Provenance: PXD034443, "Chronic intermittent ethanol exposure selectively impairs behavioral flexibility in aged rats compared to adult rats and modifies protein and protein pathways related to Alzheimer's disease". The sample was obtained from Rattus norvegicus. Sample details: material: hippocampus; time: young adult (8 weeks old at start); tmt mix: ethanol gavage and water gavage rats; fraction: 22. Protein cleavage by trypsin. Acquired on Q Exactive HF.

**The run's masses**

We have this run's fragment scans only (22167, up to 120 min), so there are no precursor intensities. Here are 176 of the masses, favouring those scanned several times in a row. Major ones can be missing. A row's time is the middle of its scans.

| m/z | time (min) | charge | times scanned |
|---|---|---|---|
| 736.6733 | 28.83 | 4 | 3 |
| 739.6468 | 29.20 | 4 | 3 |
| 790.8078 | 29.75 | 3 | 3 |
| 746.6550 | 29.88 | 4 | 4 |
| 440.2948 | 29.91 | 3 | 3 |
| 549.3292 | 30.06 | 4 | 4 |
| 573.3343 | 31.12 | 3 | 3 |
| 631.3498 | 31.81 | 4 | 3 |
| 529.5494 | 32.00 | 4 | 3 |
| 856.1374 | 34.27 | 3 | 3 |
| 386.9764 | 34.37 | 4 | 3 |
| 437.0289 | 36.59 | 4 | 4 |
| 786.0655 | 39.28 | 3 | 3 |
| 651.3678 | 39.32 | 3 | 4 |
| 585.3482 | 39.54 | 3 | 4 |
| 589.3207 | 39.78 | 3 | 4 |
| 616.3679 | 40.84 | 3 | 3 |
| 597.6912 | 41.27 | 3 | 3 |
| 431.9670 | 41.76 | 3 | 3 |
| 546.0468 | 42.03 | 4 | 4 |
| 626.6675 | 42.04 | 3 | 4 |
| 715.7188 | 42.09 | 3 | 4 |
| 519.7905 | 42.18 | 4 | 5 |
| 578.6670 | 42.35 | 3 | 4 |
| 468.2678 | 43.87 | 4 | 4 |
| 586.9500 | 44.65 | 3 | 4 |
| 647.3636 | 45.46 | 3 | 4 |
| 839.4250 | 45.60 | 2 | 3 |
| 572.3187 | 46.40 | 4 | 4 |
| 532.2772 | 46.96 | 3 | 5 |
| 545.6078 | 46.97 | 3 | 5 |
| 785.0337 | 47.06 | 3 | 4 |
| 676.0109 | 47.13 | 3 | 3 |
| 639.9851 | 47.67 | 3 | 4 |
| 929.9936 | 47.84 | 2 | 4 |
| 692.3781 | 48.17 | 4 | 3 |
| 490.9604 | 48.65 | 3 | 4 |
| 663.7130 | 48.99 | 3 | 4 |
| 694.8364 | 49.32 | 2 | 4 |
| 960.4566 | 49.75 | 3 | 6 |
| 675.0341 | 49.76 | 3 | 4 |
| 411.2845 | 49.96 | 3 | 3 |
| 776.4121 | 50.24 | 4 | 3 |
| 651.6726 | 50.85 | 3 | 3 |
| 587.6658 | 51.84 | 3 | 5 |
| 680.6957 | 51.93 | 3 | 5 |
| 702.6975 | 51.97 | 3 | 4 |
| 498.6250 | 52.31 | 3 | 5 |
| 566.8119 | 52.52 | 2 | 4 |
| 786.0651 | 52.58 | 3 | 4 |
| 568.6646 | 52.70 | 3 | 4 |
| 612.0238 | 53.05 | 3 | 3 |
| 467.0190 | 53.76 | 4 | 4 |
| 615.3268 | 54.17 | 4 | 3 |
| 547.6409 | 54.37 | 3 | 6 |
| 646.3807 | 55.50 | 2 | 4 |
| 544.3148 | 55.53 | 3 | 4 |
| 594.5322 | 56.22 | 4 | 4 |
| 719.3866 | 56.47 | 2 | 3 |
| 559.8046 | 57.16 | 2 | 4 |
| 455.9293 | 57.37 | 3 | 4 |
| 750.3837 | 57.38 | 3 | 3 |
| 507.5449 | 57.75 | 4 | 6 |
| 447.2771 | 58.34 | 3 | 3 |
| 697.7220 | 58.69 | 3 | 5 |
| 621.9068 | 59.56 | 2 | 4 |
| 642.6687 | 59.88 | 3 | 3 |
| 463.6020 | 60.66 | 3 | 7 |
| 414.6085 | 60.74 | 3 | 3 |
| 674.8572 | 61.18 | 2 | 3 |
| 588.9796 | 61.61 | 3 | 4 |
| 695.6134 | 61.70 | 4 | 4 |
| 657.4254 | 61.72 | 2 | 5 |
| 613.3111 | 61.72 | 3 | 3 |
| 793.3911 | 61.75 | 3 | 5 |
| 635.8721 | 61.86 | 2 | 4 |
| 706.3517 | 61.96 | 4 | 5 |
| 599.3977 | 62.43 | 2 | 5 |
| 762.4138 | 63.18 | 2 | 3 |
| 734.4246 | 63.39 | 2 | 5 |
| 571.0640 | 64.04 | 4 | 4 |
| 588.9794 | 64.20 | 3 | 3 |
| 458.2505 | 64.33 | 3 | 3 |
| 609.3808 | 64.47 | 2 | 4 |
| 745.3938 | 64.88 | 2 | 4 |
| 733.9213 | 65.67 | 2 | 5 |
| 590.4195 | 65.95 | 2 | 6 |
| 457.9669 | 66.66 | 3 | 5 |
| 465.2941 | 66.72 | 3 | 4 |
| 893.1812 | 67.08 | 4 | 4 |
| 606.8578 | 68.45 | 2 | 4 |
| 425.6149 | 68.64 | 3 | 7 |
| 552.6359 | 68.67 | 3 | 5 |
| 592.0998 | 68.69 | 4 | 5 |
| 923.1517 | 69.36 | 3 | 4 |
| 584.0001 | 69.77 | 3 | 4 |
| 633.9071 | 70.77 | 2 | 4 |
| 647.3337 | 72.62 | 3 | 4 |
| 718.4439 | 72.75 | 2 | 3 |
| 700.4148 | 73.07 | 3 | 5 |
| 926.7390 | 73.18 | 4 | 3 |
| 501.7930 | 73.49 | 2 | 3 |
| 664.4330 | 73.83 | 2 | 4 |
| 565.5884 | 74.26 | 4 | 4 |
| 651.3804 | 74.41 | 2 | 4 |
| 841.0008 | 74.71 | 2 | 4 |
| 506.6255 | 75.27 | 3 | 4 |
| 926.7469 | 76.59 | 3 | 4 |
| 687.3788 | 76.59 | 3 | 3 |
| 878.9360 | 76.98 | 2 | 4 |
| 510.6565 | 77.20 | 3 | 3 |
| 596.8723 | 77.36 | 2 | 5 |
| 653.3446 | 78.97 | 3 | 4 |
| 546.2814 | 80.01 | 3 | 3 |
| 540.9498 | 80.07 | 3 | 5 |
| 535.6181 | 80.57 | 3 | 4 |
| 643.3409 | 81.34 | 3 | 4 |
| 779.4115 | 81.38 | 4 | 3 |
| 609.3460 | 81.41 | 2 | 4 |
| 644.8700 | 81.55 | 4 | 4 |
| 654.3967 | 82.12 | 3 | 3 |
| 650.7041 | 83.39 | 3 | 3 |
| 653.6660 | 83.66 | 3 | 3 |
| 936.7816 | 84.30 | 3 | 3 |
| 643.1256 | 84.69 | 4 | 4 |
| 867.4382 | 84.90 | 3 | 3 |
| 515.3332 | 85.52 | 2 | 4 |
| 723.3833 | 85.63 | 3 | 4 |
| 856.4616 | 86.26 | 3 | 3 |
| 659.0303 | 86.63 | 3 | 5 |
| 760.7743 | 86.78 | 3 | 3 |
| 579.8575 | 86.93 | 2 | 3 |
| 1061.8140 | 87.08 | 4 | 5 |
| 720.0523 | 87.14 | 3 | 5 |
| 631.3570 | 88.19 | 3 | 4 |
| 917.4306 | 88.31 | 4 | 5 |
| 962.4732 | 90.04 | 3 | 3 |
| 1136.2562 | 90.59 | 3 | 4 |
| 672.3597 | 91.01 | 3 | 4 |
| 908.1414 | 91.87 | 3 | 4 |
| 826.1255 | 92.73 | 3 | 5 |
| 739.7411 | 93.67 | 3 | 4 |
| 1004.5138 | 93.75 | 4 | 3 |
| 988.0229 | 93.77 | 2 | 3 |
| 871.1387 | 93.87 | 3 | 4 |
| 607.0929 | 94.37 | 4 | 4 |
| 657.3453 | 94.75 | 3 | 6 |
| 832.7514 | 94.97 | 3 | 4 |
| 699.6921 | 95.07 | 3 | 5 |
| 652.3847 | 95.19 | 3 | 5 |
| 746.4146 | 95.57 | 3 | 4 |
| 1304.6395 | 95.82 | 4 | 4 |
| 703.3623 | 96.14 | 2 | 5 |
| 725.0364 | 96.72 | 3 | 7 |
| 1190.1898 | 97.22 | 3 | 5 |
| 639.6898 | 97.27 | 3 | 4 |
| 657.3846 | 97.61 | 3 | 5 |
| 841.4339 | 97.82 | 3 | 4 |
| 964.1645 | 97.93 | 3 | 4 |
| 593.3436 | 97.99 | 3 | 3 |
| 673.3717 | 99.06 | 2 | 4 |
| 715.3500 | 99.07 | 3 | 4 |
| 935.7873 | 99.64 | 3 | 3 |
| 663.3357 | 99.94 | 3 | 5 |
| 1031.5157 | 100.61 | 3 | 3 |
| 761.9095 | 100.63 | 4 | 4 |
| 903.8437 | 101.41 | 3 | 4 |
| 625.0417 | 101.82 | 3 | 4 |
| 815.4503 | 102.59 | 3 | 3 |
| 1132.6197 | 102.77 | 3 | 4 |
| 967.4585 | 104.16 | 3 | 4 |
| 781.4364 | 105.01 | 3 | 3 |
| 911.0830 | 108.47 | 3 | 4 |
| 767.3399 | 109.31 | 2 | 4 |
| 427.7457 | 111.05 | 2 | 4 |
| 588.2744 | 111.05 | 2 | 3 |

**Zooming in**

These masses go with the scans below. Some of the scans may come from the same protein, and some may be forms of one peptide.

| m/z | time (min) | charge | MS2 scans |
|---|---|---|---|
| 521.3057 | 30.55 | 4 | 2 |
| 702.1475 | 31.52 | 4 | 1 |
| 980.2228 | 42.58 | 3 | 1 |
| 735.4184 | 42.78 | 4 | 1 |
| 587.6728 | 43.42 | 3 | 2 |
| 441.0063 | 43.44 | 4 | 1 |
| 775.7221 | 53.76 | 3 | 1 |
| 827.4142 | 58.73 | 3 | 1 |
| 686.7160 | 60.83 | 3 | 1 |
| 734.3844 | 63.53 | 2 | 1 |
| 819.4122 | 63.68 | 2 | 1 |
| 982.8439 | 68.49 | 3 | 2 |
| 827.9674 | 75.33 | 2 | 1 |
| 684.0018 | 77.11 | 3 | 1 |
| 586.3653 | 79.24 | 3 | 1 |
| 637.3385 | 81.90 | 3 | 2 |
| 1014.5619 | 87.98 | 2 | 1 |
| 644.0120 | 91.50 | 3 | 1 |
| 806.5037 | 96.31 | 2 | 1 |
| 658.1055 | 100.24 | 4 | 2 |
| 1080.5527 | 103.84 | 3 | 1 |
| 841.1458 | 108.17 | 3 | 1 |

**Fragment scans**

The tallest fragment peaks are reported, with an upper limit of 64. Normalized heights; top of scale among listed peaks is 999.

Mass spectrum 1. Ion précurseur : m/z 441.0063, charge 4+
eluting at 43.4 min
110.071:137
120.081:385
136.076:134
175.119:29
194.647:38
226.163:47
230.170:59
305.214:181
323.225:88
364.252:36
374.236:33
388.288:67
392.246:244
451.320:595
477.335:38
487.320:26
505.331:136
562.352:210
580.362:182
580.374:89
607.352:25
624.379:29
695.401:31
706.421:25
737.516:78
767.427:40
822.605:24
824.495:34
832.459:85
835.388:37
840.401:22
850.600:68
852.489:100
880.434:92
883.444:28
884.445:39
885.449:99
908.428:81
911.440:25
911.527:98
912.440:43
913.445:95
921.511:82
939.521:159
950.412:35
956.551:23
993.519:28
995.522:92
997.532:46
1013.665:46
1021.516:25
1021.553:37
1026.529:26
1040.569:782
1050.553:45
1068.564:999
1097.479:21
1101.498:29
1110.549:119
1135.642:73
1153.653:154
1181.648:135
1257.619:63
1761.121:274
Rank 1: (+304.21)-YRVESELEK(+304.21)
Certainty: confident
Labelled peaks:
* 136.076 = imm. Y
* 226.163 = y1(2+)
* 305.214 = whole tag
* 451.320 = y1
* 562.352 = y2-H2O
* 580.362 = y2
* 607.352 = b2-NH3
* 624.379 = b2
* 706.421 = b3-NH3
* 824.495 = a4
* 852.489 = b4
* 911.527 = a5
* 921.511 = b5-H2O
* 939.521 = b5
* 1040.569 = a6
* 1050.553 = b6-H2O
* 1068.564 = b6
* 1153.653 = a7
* 1181.648 = b7

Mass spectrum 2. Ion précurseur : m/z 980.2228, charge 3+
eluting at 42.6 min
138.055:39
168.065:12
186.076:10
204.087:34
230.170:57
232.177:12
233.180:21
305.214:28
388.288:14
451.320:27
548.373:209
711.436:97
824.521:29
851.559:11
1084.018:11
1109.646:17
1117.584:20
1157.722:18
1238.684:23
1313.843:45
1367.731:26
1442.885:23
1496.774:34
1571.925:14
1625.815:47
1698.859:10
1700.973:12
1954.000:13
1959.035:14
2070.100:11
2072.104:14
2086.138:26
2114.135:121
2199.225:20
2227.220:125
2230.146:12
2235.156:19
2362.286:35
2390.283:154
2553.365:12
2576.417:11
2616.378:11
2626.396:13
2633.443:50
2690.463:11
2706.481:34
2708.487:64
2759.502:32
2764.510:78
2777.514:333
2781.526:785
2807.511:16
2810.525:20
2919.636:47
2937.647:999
Rank 1: (+304.21)-GGK(+304.21)EEEEEEGK(+304.21)IYPK(+304.21)
Certainty: confident
Labelled peaks:
* 305.214 = whole tag
* 451.320 = y1
* 548.373 = y2
* 711.436 = y3
* 824.521 = y4
* 851.559 = b3
* 1109.646 = b5
* 1238.684 = b6
* 1313.843 = y6
* 1367.731 = b7
* 1442.885 = y7
* 1496.774 = b8
* 1571.925 = y8
* 1625.815 = b9
* 1700.973 = y9
* 2070.100 = y12-H2O

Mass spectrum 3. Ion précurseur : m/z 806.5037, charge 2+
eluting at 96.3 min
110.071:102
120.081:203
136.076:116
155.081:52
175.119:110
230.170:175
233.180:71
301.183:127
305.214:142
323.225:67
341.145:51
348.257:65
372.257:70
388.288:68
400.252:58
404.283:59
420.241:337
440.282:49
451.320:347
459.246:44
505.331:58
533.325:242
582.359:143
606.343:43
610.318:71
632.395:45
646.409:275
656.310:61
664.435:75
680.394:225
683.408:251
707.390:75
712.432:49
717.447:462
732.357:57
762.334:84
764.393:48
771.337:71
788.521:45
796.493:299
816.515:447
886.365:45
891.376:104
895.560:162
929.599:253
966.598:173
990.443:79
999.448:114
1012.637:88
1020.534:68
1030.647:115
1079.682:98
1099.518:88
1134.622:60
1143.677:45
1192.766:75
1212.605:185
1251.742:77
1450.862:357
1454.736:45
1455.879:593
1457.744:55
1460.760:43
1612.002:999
Rank 1: (+304.21)-DILAVLTMK(+304.21)
Certainty: confident
Labelled peaks:
* 305.214 = whole tag
* 420.241 = b1
* 451.320 = y1
* 505.331 = a2
* 533.325 = b2
* 582.359 = y2
* 646.409 = b3
* 683.408 = y3
* 717.447 = b4
* 788.521 = a5
* 796.493 = y4
* 816.515 = b5
* 895.560 = y5
* 929.599 = b6
* 966.598 = y6
* 1012.637 = b7-H2O
* 1030.647 = b7
* 1079.682 = y7
* 1143.677 = b8-H2O
* 1192.766 = y8
* 1612.002 = precursor
Likely also present: (+304.21)-SSMPGVSLTPPVFVFNK(+304.21)/3 at m/z 805.79, with b3 610.318, y3 712.432, b5 764.393, y8 1251.742

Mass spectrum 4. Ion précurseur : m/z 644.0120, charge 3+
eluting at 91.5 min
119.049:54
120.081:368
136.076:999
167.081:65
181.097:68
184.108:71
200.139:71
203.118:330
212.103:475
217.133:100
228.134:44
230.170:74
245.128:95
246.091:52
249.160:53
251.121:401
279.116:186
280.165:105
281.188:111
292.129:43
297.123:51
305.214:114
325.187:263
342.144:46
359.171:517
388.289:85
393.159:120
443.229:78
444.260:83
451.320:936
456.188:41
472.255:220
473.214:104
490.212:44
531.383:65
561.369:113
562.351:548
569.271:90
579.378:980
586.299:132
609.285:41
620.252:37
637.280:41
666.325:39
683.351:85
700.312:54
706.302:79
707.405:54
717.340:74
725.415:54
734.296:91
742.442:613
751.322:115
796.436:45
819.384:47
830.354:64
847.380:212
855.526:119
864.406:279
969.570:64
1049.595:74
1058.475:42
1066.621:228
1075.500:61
Rank 1: FMNPFNLPNLYQK(+304.21)
Certainty: confident
Labelled peaks:
* 120.081 = imm. F
* 136.076 = imm. Y
* 184.108 = int NP-CO
* 200.139 = int NL-CO
* 212.103 = int NP
* 217.133 = int PF-CO
* 228.134 = int NL
* 245.128 = int PF
* 246.091 = int MN
* 251.121 = a2
* 279.116 = b2
* 292.129 = int YQ
* 305.214 = whole tag
* 325.187 = int NLP
* 359.171 = int NPF
* 393.159 = b3
* 451.320 = y1
* 472.255 = int PFNL
* 473.214 = int NPFN
* 490.212 = b4
* 561.369 = y2-H2O
* 562.351 = y2-NH3
* 579.378 = y2
* 609.285 = a5
* 620.252 = b5-NH3
* 637.280 = b5
* 683.351 = int PFNLPN
* 725.415 = y3-NH3
* 734.296 = b6-NH3
* 742.442 = y3
* 751.322 = b6
* 847.380 = b7-NH3
* 855.526 = y4
* 864.406 = b7
* 969.570 = y5
* 1049.595 = y6-NH3
* 1058.475 = b9-NH3
* 1066.621 = y6
* 1075.500 = b9

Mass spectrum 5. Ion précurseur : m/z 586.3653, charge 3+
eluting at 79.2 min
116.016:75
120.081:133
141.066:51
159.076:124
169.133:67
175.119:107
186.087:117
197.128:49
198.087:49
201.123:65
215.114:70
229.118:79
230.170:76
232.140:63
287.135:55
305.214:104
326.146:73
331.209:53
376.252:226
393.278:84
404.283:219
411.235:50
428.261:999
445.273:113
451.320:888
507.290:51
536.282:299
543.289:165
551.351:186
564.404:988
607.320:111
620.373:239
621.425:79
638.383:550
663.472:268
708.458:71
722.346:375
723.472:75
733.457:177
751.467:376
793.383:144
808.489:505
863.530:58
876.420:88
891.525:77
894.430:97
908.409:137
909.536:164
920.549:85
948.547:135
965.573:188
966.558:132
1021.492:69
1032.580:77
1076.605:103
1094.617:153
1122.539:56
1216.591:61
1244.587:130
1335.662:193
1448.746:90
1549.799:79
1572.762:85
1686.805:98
Rank 1: EVFK(+304.21)TQGVIK(+304.21)
Certainty: fairly confident
Could also be: EVFK(+304.21)TGQVIK(+304.21), doubtful
Labelled peaks (best match):
* 120.081 = imm. F
* 201.123 = a2
* 229.118 = b2
* 287.135 = int TQG
* 305.214 = whole tag
* 451.320 = y1
* 564.404 = y2
* 663.472 = y3
* 808.489 = b4
* 891.525 = b5-H2O
* 909.536 = b5
* 1076.605 = b7-H2O
* 1094.617 = b7

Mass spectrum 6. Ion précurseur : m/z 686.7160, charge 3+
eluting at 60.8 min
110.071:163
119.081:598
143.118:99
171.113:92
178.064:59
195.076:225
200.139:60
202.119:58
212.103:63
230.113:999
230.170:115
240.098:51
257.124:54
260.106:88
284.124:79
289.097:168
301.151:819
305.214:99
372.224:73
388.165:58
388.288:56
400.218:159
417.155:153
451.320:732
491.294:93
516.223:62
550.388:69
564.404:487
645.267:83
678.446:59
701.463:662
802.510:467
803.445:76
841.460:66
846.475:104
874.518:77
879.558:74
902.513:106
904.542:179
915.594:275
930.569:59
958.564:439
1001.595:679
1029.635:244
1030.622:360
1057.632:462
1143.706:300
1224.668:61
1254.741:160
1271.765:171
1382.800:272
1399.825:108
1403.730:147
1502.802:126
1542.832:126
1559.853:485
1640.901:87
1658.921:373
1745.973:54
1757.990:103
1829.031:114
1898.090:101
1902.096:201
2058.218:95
Rank 1: TQAVVC(+57.02)QQLDLTHLK(+304.21)
Certainty: confident
Labelled peaks:
* 110.071 = imm. H
* 143.118 = int AV-CO
* 171.113 = int AV
* 202.119 = a2
* 212.103 = b2-H2O
* 230.113 = b2
* 257.124 = int QQ
* 260.106 = int VC(+57.02)
* 284.124 = b3-NH3
* 289.097 = int C(+57.02)Q
* 301.151 = b3
* 305.214 = whole tag
* 372.224 = a4
* 388.165 = int VC(+57.02)Q
* 400.218 = b4
* 417.155 = int C(+57.02)QQ
* 451.320 = y1
* 516.223 = int VC(+57.02)QQ
* 564.404 = y2
* 701.463 = y3
* 802.510 = y4
* 915.594 = y5
* 1030.622 = y6
* 1143.706 = y7
* 1254.741 = y8-NH3
* 1271.765 = y8
* 1382.800 = y9-NH3
* 1399.825 = y9
* 1542.832 = y10-NH3
* 1559.853 = y10
* 1640.901 = y11-H2O
* 1658.921 = y11
* 1757.990 = y12
* 1829.031 = y13

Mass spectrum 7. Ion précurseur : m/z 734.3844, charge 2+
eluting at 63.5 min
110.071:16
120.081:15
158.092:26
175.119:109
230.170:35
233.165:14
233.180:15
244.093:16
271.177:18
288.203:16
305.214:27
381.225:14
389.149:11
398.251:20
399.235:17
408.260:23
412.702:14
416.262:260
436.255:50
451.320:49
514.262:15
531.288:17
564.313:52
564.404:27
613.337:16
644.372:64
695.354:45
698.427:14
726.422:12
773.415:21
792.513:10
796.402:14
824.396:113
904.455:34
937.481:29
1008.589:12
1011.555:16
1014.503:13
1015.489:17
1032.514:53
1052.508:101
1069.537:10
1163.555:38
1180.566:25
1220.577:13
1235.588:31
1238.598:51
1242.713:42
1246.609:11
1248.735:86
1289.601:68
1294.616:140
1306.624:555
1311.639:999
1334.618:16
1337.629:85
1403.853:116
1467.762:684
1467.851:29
Rank 1: (+304.21)-MQMEIDQLR
Certainty: confident
Labelled peaks:
* 158.092 = y1-NH3
* 175.119 = y1
* 271.177 = y2-NH3
* 288.203 = y2
* 305.214 = whole tag
* 389.149 = int QME
* 398.251 = y3-H2O
* 399.235 = y3-NH3
* 408.260 = a1
* 416.262 = y3
* 436.255 = b1
* 514.262 = y4-NH3
* 531.288 = y4
* 564.313 = b2
* 644.372 = y5
* 695.354 = b3
* 773.415 = y6
* 796.402 = a4
* 824.396 = b4
* 904.455 = y7
* 937.481 = b5
* 1014.503 = y8-H2O
* 1015.489 = y8-NH3
* 1032.514 = y8
* 1052.508 = b6
* 1180.566 = b7
* 1467.762 = precursor

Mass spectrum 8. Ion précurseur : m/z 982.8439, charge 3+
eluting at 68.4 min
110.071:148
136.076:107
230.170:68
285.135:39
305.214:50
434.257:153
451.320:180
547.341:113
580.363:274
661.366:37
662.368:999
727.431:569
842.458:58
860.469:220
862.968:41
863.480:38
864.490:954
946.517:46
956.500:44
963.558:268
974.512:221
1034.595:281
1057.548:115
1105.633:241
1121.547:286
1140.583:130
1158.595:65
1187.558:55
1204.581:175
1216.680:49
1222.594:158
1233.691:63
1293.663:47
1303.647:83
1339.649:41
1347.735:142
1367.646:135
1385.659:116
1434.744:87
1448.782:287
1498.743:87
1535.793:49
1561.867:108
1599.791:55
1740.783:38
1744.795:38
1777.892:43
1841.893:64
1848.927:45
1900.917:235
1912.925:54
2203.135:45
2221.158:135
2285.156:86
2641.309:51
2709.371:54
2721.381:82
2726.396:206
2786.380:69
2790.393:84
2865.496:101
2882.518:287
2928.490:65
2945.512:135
Rank 1: (+304.21)-ELDPTNM(+15.99)TYITNQAAVHFEK(+304.21)
Certainty: confident
Labelled peaks:
* 110.071 = imm. H
* 136.076 = imm. Y
* 285.135 = int HF
* 305.214 = whole tag
* 434.257 = b1
* 451.320 = y1
* 547.341 = b2
* 580.363 = y2
* 662.368 = b3
* 727.431 = y3
* 842.458 = b5-H2O
* 860.469 = b5
* 862.968 = y12(2+)
* 864.490 = y4
* 946.517 = a6
* 956.500 = b6-H2O
* 963.558 = y5
* 974.512 = b6
* 1034.595 = y6
* 1057.548 = b7-CH4SO
* 1105.633 = y7
* 1121.547 = b7
* 1158.595 = b8-CH4SO
* 1204.581 = b8-H2O
* 1222.594 = b8
* 1233.691 = y8
* 1347.735 = y9
* 1367.646 = b9-H2O
* 1385.659 = b9
* 1434.744 = b10-CH4SO
* 1448.782 = y10
* 1498.743 = b10
* 1535.793 = b11-CH4SO
* 1561.867 = y11
* 1599.791 = b11
* 1777.892 = b13-CH4SO
* 1841.893 = b13
* 1848.927 = b14-CH4SO
* 1912.925 = b14
* 2221.158 = y17-CH4SO
* 2285.156 = y17

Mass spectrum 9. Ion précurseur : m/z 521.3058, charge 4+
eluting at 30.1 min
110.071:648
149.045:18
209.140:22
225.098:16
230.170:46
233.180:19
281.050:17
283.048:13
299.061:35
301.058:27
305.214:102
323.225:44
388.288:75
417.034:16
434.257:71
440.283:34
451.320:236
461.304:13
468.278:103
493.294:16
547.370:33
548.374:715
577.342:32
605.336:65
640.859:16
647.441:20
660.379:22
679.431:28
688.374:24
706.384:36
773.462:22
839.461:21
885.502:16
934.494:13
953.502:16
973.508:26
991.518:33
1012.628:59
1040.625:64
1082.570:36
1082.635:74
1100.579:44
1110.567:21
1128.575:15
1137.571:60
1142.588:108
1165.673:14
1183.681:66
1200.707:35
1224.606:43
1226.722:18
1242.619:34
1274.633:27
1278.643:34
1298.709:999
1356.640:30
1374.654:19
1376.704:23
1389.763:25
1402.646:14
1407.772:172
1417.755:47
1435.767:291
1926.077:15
Rank 1: (+304.21)-ETDK(+304.21)TN(+0.98)HVPK(+304.21)
Certainty: confident
Labelled peaks:
* 110.071 = imm. H
* 305.214 = whole tag
* 434.257 = b1
* 451.320 = y1
* 548.374 = y2
* 647.441 = y3
* 1082.635 = b4
* 1165.673 = b5-H2O
* 1183.681 = b5
* 1298.709 = b6
* 1407.772 = a7
* 1417.755 = b7-H2O
* 1435.767 = b7

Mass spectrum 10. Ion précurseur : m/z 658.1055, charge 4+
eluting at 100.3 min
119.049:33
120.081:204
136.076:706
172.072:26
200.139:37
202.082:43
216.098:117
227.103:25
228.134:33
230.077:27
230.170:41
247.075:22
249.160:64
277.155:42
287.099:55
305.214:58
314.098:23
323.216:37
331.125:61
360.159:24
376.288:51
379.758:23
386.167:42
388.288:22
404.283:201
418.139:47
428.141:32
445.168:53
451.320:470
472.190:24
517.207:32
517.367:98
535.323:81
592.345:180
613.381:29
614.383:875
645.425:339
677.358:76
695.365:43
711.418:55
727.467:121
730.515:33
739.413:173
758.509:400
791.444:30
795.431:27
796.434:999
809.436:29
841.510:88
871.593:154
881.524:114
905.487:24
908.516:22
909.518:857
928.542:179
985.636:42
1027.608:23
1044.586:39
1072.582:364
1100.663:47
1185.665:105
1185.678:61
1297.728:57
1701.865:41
Rank 1: (+304.21)-VMGFGLYLMDGNVSNIYK(+304.21)
Certainty: confident
Labelled peaks:
* 120.081 = imm. F
* 136.076 = imm. Y
* 172.072 = int GN
* 200.139 = int NI-CO
* 202.082 = int SN
* 228.134 = int NI
* 247.075 = int MD
* 249.160 = int LY-CO
* 277.155 = int LY
* 287.099 = int DGN
* 305.214 = whole tag
* 360.159 = int LMD
* 376.288 = a1
* 386.167 = int DGNV
* 404.283 = b1
* 418.139 = int MDGN
* 451.320 = y1
* 535.323 = b2
* 592.345 = b3
* 614.383 = y2
* 711.418 = a4
* 727.467 = y3
* 739.413 = b4
* 796.434 = b5
* 841.510 = y4
* 881.524 = a6
* 909.518 = b6
* 928.542 = y5
* 1027.608 = y6
* 1044.586 = a7
* 1072.582 = b7
* 1185.665 = b8
* 1701.865 = b13

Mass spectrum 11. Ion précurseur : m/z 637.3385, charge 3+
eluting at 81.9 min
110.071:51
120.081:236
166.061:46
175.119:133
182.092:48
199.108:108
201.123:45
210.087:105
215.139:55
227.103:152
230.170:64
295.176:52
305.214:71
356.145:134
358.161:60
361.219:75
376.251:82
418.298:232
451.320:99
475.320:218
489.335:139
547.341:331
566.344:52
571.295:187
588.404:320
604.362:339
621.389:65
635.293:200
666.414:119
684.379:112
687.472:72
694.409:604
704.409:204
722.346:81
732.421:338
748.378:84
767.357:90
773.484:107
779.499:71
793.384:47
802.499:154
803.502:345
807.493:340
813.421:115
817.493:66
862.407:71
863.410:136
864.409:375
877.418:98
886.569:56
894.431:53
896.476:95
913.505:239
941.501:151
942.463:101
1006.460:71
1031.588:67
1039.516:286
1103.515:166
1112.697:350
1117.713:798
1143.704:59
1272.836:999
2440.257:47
Rank 1: (+304.21)-LEFLPEEIGQM(+15.99)QR
Certainty: confident
Labelled peaks:
* 120.081 = imm. F
* 175.119 = y1
* 305.214 = whole tag
* 356.145 = int PEE
* 418.298 = b1
* 547.341 = b2
* 571.295 = y5-CH4SO
* 635.293 = y5
* 666.414 = a3
* 684.379 = y6-CH4SO
* 694.409 = b3
* 748.378 = y6
* 779.499 = a4
* 807.493 = b4
* 813.421 = y7-CH4SO
* 877.418 = y7
* 942.463 = y8-CH4SO
* 1006.460 = y8
* 1039.516 = y9-CH4SO
* 1103.515 = y9

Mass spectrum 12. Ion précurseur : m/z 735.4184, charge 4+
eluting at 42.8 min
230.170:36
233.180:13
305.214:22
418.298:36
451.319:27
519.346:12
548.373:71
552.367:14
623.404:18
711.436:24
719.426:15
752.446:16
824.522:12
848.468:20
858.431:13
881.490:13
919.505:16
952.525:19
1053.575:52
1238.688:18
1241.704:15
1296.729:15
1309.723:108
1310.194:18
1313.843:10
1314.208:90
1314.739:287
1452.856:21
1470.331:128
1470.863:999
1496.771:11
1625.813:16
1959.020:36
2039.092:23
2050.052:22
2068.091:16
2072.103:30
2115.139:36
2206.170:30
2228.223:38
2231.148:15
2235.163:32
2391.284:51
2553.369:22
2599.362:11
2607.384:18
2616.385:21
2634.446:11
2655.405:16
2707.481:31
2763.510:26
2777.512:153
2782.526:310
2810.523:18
Same neutral mass as scan 2, in a different charge state and at about the same time. Shared peaks include scan 2's b6, b8, b9, y1, y2, y3, y4 and y6.
Rank 1: (+304.21)-GGK(+304.21)EEEEEEGK(+304.21)IYPK(+304.21)
Certainty: fairly confident
Labelled peaks:
* 305.214 = whole tag
* 451.319 = y1
* 548.373 = y2
* 711.436 = y3
* 824.522 = y4
* 1238.688 = b6
* 1313.843 = y6
* 1496.771 = b8
* 1625.813 = b9
* 2115.139 = b11
* 2228.223 = b12
* 2391.284 = b13

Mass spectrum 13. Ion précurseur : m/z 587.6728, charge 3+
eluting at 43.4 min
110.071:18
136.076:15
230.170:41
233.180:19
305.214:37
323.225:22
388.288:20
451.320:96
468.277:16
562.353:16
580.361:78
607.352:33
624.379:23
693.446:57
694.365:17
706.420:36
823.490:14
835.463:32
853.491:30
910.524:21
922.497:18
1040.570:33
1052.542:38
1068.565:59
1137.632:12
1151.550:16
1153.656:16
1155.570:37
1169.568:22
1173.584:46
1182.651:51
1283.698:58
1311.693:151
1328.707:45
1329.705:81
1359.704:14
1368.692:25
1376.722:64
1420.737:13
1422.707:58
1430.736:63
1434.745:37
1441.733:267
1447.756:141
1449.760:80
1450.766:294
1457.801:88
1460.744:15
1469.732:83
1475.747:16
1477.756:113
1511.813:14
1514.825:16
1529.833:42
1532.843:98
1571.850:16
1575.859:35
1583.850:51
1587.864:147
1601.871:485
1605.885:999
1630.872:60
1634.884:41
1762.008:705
The same neutral mass as scan 1, at another charge and at about the same time. Recurring here: scan 1's b2, b6, y1 and y2.
Rank 1: (+304.21)-YRVESELEK(+304.21)
Certainty: fairly confident
Labelled peaks:
* 136.076 = imm. Y
* 305.214 = whole tag
* 451.320 = y1
* 468.277 = b1
* 562.353 = y2-H2O
* 580.361 = y2
* 607.352 = b2-NH3
* 624.379 = b2
* 693.446 = y3
* 706.420 = b3-NH3
* 835.463 = b4-NH3
* 922.497 = b5-NH3
* 1040.570 = a6
* 1068.565 = b6
* 1137.632 = y7

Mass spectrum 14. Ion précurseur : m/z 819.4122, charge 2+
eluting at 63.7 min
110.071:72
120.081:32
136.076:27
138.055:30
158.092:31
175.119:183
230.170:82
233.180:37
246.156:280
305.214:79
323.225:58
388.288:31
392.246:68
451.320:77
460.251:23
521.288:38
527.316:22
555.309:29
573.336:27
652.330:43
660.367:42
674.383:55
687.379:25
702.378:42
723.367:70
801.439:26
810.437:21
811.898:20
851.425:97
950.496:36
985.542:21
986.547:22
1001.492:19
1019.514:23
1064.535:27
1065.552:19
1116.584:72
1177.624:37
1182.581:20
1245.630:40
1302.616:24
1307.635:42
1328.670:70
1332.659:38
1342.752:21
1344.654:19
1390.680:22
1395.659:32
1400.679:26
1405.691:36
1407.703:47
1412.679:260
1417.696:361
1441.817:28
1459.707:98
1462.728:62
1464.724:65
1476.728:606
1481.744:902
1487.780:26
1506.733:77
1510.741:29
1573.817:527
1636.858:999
Rank 1: (+304.21)-SYFM(+15.99)ESLVDAR
Certainty: fairly confident
Labelled peaks:
* 120.081 = imm. F
* 136.076 = imm. Y
* 158.092 = y1-NH3
* 175.119 = y1
* 246.156 = y2
* 305.214 = whole tag
* 392.246 = b1
* 460.251 = y4
* 527.316 = a2
* 555.309 = b2
* 573.336 = y5
* 660.367 = y6
* 674.383 = a3
* 702.378 = b3
* 1001.492 = b6-CH4SO
* 1019.514 = y9-CH4SO
* 1182.581 = y10-CH4SO
* 1328.670 = b9-CH4SO

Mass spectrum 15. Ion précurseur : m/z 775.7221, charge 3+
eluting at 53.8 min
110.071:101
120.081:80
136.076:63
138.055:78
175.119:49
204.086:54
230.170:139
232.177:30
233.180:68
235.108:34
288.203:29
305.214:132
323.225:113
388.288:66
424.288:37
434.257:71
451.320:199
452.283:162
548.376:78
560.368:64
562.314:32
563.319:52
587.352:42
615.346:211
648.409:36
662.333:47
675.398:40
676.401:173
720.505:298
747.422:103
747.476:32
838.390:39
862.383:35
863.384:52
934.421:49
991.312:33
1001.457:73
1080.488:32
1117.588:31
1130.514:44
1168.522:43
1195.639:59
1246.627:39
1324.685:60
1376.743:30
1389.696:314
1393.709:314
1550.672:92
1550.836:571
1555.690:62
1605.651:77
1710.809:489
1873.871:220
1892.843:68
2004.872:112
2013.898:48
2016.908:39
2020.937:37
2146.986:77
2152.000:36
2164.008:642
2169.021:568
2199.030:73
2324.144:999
Rank 1: (+304.21)-FYPC(+57.02)EEC(+57.02)AEDIRK(+304.21)
Certainty: confident
Labelled peaks:
* 120.081 = imm. F
* 136.076 = imm. Y
* 305.214 = whole tag
* 424.288 = a1
* 451.320 = y1
* 452.283 = b1
* 587.352 = a2
* 615.346 = b2
* 720.505 = y3
* 1130.514 = b6
* 1195.639 = y7
* 1324.685 = y8
* 1605.651 = b10
* 1710.809 = y11
* 1873.871 = y12

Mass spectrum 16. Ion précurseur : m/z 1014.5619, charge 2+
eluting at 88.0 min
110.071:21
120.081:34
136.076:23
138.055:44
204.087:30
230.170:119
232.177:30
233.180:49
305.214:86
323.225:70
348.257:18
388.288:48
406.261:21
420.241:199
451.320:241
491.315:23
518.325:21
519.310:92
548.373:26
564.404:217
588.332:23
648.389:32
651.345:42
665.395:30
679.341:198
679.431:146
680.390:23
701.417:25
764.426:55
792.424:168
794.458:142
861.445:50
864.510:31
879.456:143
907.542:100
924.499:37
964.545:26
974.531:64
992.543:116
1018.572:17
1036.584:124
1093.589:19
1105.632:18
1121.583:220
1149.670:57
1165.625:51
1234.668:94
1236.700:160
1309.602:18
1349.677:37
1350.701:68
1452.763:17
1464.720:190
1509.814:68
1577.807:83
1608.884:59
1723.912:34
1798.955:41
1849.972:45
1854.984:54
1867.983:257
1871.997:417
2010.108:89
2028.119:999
Rank 1: (+304.21)-DVC(+57.02)ISLEIDDLK(+304.21)
Certainty: confident
Labelled peaks:
* 305.214 = whole tag
* 420.241 = b1
* 451.320 = y1
* 491.315 = a2
* 519.310 = b2
* 564.404 = y2
* 651.345 = a3
* 679.341 = b3
* 679.431 = y3
* 764.426 = a4
* 792.424 = b4
* 794.458 = y4
* 861.445 = b5-H2O
* 879.456 = b5
* 907.542 = y5
* 964.545 = a6
* 974.531 = b6-H2O
* 992.543 = b6
* 1018.572 = y6-H2O
* 1036.584 = y6
* 1093.589 = a7
* 1121.583 = b7
* 1149.670 = y7
* 1234.668 = b8
* 1236.700 = y8
* 1464.720 = b10
* 1509.814 = y10
* 1577.807 = b11
* 1608.884 = y11
* 2028.119 = precursor

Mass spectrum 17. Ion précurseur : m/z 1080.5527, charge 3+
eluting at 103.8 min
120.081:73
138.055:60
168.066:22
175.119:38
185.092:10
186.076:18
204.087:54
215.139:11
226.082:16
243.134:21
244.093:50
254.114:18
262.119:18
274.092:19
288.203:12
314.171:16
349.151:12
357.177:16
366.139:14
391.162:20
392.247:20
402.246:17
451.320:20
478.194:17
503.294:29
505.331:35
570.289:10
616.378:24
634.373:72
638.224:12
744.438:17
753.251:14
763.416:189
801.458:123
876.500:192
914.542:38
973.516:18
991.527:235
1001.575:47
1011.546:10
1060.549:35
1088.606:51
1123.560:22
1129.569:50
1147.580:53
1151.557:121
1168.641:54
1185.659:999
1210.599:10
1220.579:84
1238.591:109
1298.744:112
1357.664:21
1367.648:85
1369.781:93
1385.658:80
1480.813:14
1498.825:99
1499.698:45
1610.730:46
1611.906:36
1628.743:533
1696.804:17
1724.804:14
Rank 1: (+304.21)-SIEELDC(+57.02)SFNEIEALPSSIGQLTNIR
Certainty: confident
Labelled peaks:
* 120.081 = imm. F
* 175.119 = y1
* 185.092 = int PS
* 215.139 = int LT
* 226.082 = int NE-H2O
* 243.134 = int IE
* 244.093 = int NE
* 262.119 = int FN
* 288.203 = y2
* 314.171 = int IEA
* 349.151 = int SFN
* 357.177 = int NEI
* 391.162 = int FNE
* 392.247 = b1
* 402.246 = y3
* 478.194 = int SFNE
* 503.294 = y4
* 505.331 = b2
* 570.289 = int PSSIGQ
* 616.378 = y5
* 634.373 = b3
* 744.438 = y6
* 763.416 = b4
* 801.458 = y7
* 876.500 = b5
* 914.542 = y8
* 973.516 = b6-H2O
* 991.527 = b6
* 1001.575 = y9
* 1088.606 = y10
* 1123.560 = a7
* 1151.557 = b7
* 1168.641 = y11-NH3
* 1185.659 = y11
* 1210.599 = a8
* 1220.579 = b8-H2O
* 1238.591 = b8
* 1298.744 = y12
* 1357.664 = a9
* 1367.648 = b9-H2O
* 1369.781 = y13
* 1385.658 = b9
* 1480.813 = y14-H2O
* 1498.825 = y14
* 1499.698 = b10
* 1610.730 = b11-H2O
* 1611.906 = y15
* 1628.743 = b11
* 1724.804 = b12-NH3

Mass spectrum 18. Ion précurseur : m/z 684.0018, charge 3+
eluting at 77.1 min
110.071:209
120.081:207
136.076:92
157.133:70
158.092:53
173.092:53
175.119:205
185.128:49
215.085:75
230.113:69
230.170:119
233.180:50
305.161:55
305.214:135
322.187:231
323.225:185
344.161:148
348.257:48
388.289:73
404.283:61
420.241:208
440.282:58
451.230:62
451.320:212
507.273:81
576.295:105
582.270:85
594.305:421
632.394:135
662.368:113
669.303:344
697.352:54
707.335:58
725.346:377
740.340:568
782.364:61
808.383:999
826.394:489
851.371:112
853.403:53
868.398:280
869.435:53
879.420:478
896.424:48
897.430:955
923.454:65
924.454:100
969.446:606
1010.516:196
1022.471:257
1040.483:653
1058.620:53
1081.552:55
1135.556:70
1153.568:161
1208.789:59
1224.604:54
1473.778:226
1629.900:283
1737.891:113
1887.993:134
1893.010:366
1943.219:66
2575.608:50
Rank 1: (+304.21)-DSSMTAIATQASMEFR
Certainty: confident
Labelled peaks:
* 120.081 = imm. F
* 157.133 = int AI-CO
* 158.092 = y1-NH3
* 173.092 = int TA
* 175.119 = y1
* 185.128 = int AI
* 230.113 = int TQ
* 305.161 = y2-NH3
* 305.214 = whole tag
* 322.187 = y2
* 420.241 = b1
* 451.230 = y3
* 507.273 = b2
* 576.295 = b3-H2O
* 582.270 = y4
* 594.305 = b3
* 669.303 = y5
* 697.352 = a4
* 707.335 = b4-H2O
* 725.346 = b4
* 740.340 = y6
* 808.383 = b5-H2O
* 826.394 = b5
* 851.371 = y7-NH3
* 868.398 = y7
* 869.435 = a6
* 879.420 = b6-H2O
* 897.430 = b6
* 969.446 = y8
* 1010.516 = b7
* 1022.471 = y9-H2O
* 1040.483 = y9
* 1081.552 = b8
* 1135.556 = y10-H2O
* 1153.568 = y10
* 1224.604 = y11

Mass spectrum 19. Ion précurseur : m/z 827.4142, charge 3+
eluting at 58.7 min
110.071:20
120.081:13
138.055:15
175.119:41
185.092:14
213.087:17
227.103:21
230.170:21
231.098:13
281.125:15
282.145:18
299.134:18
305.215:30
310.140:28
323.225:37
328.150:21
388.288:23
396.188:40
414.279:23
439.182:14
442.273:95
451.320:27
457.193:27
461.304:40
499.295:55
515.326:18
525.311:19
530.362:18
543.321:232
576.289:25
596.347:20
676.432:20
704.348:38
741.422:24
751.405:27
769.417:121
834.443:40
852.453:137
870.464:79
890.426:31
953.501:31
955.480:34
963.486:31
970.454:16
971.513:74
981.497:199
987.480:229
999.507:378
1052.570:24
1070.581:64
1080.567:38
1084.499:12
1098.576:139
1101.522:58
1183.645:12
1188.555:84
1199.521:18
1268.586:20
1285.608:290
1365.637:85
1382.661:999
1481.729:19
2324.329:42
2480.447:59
Rank 1: (+304.21)-HTPETEVPPSNPWQNWTR
Certainty: confident
Labelled peaks:
* 110.071 = imm. H
* 175.119 = y1
* 185.092 = int PS
* 213.087 = int ET-H2O
* 227.103 = int PE
* 231.098 = int ET
* 281.125 = int PSN-H2O
* 282.145 = int PPS
* 299.134 = int PSN
* 305.215 = whole tag
* 310.140 = int TPE-H2O
* 328.150 = int TPE
* 396.188 = int PPSN
* 414.279 = a1
* 442.273 = b1
* 457.193 = int PETE
* 515.326 = a2
* 525.311 = b2-H2O
* 543.321 = b2
* 576.289 = y4
* 704.348 = y5
* 741.422 = a4
* 751.405 = b4-H2O
* 769.417 = b4
* 852.453 = b5-H2O
* 870.464 = b5
* 890.426 = y6
* 970.454 = y7-NH3
* 971.513 = a6
* 981.497 = b6-H2O
* 987.480 = y7
* 999.507 = b6
* 1070.581 = a7
* 1080.567 = b7-H2O
* 1084.499 = y8-NH3
* 1098.576 = b7
* 1101.522 = y8
* 1188.555 = y9
* 1268.586 = y10-NH3
* 1285.608 = y10
* 1365.637 = y11-NH3
* 1382.661 = y11
* 1481.729 = y12

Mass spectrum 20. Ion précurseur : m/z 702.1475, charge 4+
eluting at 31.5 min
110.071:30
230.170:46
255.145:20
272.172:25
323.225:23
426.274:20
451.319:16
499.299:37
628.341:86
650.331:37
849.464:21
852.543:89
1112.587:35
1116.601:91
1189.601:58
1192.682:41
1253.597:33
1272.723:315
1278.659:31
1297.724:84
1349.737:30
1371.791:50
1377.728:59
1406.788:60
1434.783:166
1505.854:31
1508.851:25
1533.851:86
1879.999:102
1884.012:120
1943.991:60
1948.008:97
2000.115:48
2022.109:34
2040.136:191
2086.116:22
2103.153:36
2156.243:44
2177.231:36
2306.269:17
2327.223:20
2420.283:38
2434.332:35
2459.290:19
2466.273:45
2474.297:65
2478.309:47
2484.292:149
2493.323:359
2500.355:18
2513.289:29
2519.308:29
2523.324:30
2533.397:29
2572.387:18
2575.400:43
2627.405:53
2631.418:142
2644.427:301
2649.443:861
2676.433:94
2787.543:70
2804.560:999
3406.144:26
Rank 1: (+304.21)-ETDK(+304.21)TNHVPK(+304.21)DEAGVPR
Certainty: confident
Labelled peaks:
* 110.071 = imm. H
* 255.145 = y2-NH3
* 272.172 = y2
* 499.299 = y5
* 628.341 = y6
* 650.331 = b3
* 1272.723 = y9
* 1297.724 = b6
* 1371.791 = y10
* 1406.788 = a7
* 1434.783 = b7
* 1505.854 = a8
* 1508.851 = y11
* 1533.851 = b8
* 2156.243 = y14

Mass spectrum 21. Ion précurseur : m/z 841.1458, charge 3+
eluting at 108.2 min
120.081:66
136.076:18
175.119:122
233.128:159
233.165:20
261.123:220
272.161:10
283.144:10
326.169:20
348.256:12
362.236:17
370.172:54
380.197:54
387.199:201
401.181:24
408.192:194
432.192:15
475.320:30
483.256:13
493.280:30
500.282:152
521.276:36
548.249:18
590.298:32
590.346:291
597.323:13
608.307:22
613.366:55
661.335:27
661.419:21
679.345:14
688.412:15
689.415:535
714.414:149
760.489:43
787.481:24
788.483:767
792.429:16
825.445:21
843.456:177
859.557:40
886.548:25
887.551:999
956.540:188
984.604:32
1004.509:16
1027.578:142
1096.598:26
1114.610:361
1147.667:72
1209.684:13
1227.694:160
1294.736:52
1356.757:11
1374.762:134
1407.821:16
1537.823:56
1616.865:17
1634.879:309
Rank 1: (+304.21)-GIDVVVPYFISALETILPDR
Certainty: confident
Labelled peaks:
* 120.081 = imm. F
* 136.076 = imm. Y
* 175.119 = y1
* 233.128 = int PY-CO
* 261.123 = int PY
* 272.161 = int ISA
* 326.169 = int LPD
* 362.236 = b1
* 370.172 = y3-NH3
* 387.199 = y3
* 408.192 = int PYF
* 475.320 = b2
* 483.256 = y4-NH3
* 500.282 = y4
* 521.276 = int PYFI
* 590.346 = b3
* 608.307 = int PYFIS
* 613.366 = y5
* 661.419 = a4
* 679.345 = int PYFISA
* 689.415 = b4
* 714.414 = y6
* 760.489 = a5
* 788.483 = b5
* 825.445 = y7-H2O
* 843.456 = y7
* 859.557 = a6
* 887.551 = b6
* 956.540 = y8
* 984.604 = b7
* 1027.578 = y9
* 1096.598 = y10-H2O
* 1114.610 = y10
* 1147.667 = b8
* 1209.684 = y11-H2O
* 1227.694 = y11
* 1294.736 = b9
* 1356.757 = y12-H2O
* 1374.762 = y12
* 1407.821 = b10
* 1537.823 = y13
* 1616.865 = y14-H2O
* 1634.879 = y14

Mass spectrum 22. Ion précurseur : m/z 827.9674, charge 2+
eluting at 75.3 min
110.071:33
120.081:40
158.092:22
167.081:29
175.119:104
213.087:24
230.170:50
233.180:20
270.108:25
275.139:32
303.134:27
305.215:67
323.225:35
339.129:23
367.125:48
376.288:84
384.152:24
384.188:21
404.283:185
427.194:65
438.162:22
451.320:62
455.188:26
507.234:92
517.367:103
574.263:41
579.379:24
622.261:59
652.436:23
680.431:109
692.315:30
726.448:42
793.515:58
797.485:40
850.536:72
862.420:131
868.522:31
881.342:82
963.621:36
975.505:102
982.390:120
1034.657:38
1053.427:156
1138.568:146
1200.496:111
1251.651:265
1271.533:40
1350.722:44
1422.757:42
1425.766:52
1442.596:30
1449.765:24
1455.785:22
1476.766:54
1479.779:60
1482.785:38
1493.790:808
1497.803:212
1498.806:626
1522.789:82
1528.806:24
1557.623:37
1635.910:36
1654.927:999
Rank 1: (+304.21)-VLYIGLAC(+57.02)NTAR
Certainty: confident
Labelled peaks:
* 158.092 = y1-NH3
* 175.119 = y1
* 305.215 = whole tag
* 376.288 = a1
* 404.283 = b1
* 517.367 = b2
* 652.436 = a3
* 680.431 = b3
* 692.315 = y6
* 793.515 = b4
* 850.536 = b5
* 862.420 = y8
* 963.621 = b6
* 975.505 = y9
* 1034.657 = b7
* 1138.568 = y10
* 1251.651 = y11
* 1654.927 = precursor

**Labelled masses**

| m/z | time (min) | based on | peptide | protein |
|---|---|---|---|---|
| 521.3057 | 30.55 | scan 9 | (+304.21)-ETDK(+304.21)TN(+0.98)HVPK(+304.21) | Ppfia3 |
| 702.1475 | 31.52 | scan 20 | (+304.21)-ETDK(+304.21)TNHVPK(+304.21)DEAGVPR | Ppfia3 |
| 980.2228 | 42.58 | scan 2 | (+304.21)-GGK(+304.21)EEEEEEGK(+304.21)IYPK(+304.21) | Chgb |
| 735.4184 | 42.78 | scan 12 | (+304.21)-GGK(+304.21)EEEEEEGK(+304.21)IYPK(+304.21) | Chgb |
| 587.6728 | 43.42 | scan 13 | (+304.21)-YRVESELEK(+304.21) | Iqsec2 |
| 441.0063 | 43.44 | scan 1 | (+304.21)-YRVESELEK(+304.21) | Iqsec2 |
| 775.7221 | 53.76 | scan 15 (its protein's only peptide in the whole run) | (+304.21)-FYPC(+57.02)EEC(+57.02)AEDIRK(+304.21) | Gfer (rests on one peptide) |
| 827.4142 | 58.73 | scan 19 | (+304.21)-HTPETEVPPSNPWQNWTR | Lrrc7 |
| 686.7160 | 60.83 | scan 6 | TQAVVC(+57.02)QQLDLTHLK(+304.21) | Abce1 |
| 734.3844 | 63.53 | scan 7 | (+304.21)-MQMEIDQLR | Ppfia3 |
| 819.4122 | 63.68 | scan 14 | (+304.21)-SYFM(+15.99)ESLVDAR | Ppfia3 |
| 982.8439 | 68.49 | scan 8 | (+304.21)-ELDPTNM(+15.99)TYITNQAAVHFEK(+304.21) | Stip1 |
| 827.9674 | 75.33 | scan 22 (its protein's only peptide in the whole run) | (+304.21)-VLYIGLAC(+57.02)NTAR | Mfsd6 (rests on one peptide) |
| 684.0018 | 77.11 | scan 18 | (+304.21)-DSSMTAIATQASMEFR | a variant or close relative of Ralgapb |
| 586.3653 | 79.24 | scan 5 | EVFK(+304.21)TQGVIK(+304.21) | Msh2 |
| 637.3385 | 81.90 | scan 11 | (+304.21)-LEFLPEEIGQM(+15.99)QR | Lrrc7 |
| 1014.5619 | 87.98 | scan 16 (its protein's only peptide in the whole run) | (+304.21)-DVC(+57.02)ISLEIDDLK(+304.21) | Eif3j (rests on one peptide) |
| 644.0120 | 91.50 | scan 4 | FMNPFNLPNLYQK(+304.21) | Stip1 |
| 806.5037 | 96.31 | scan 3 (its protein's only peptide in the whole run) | (+304.21)-DILAVLTMK(+304.21) | Hspa14 (rests on one peptide) |
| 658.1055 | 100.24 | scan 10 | (+304.21)-VMGFGLYLMDGNVSNIYK(+304.21) | Cyfip2 |
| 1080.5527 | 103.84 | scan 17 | (+304.21)-SIEELDC(+57.02)SFNEIEALPSSIGQLTNIR | a variant or close relative of Lrrc7 |
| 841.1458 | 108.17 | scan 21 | (+304.21)-GIDVVVPYFISALETILPDR | Ralgapb |

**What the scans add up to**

- Scans 4 and 8: 2 peptides of Stress-induced-phosphoprotein 1 (Stip1, O35814). These scans cover residues 124-136 and 253-272 of its 543 residues.
- Scans 7, 9, 14 and 20: 4 peptides of Liprin-alpha-3 (Ppfia3, Q91Z79). These scans cover residues 490-498, 686-702 and 970-980 of its 1192 residues.
- Scans 11, 17 and 19: 3 peptides of Leucine-rich repeat-containing protein 7 (Lrrc7, P70587) or of its close relatives.
- Scans 18 and 21: 2 peptides of Ral GTPase-activating protein subunit beta (Ralgapb, P86410) or of its close relatives.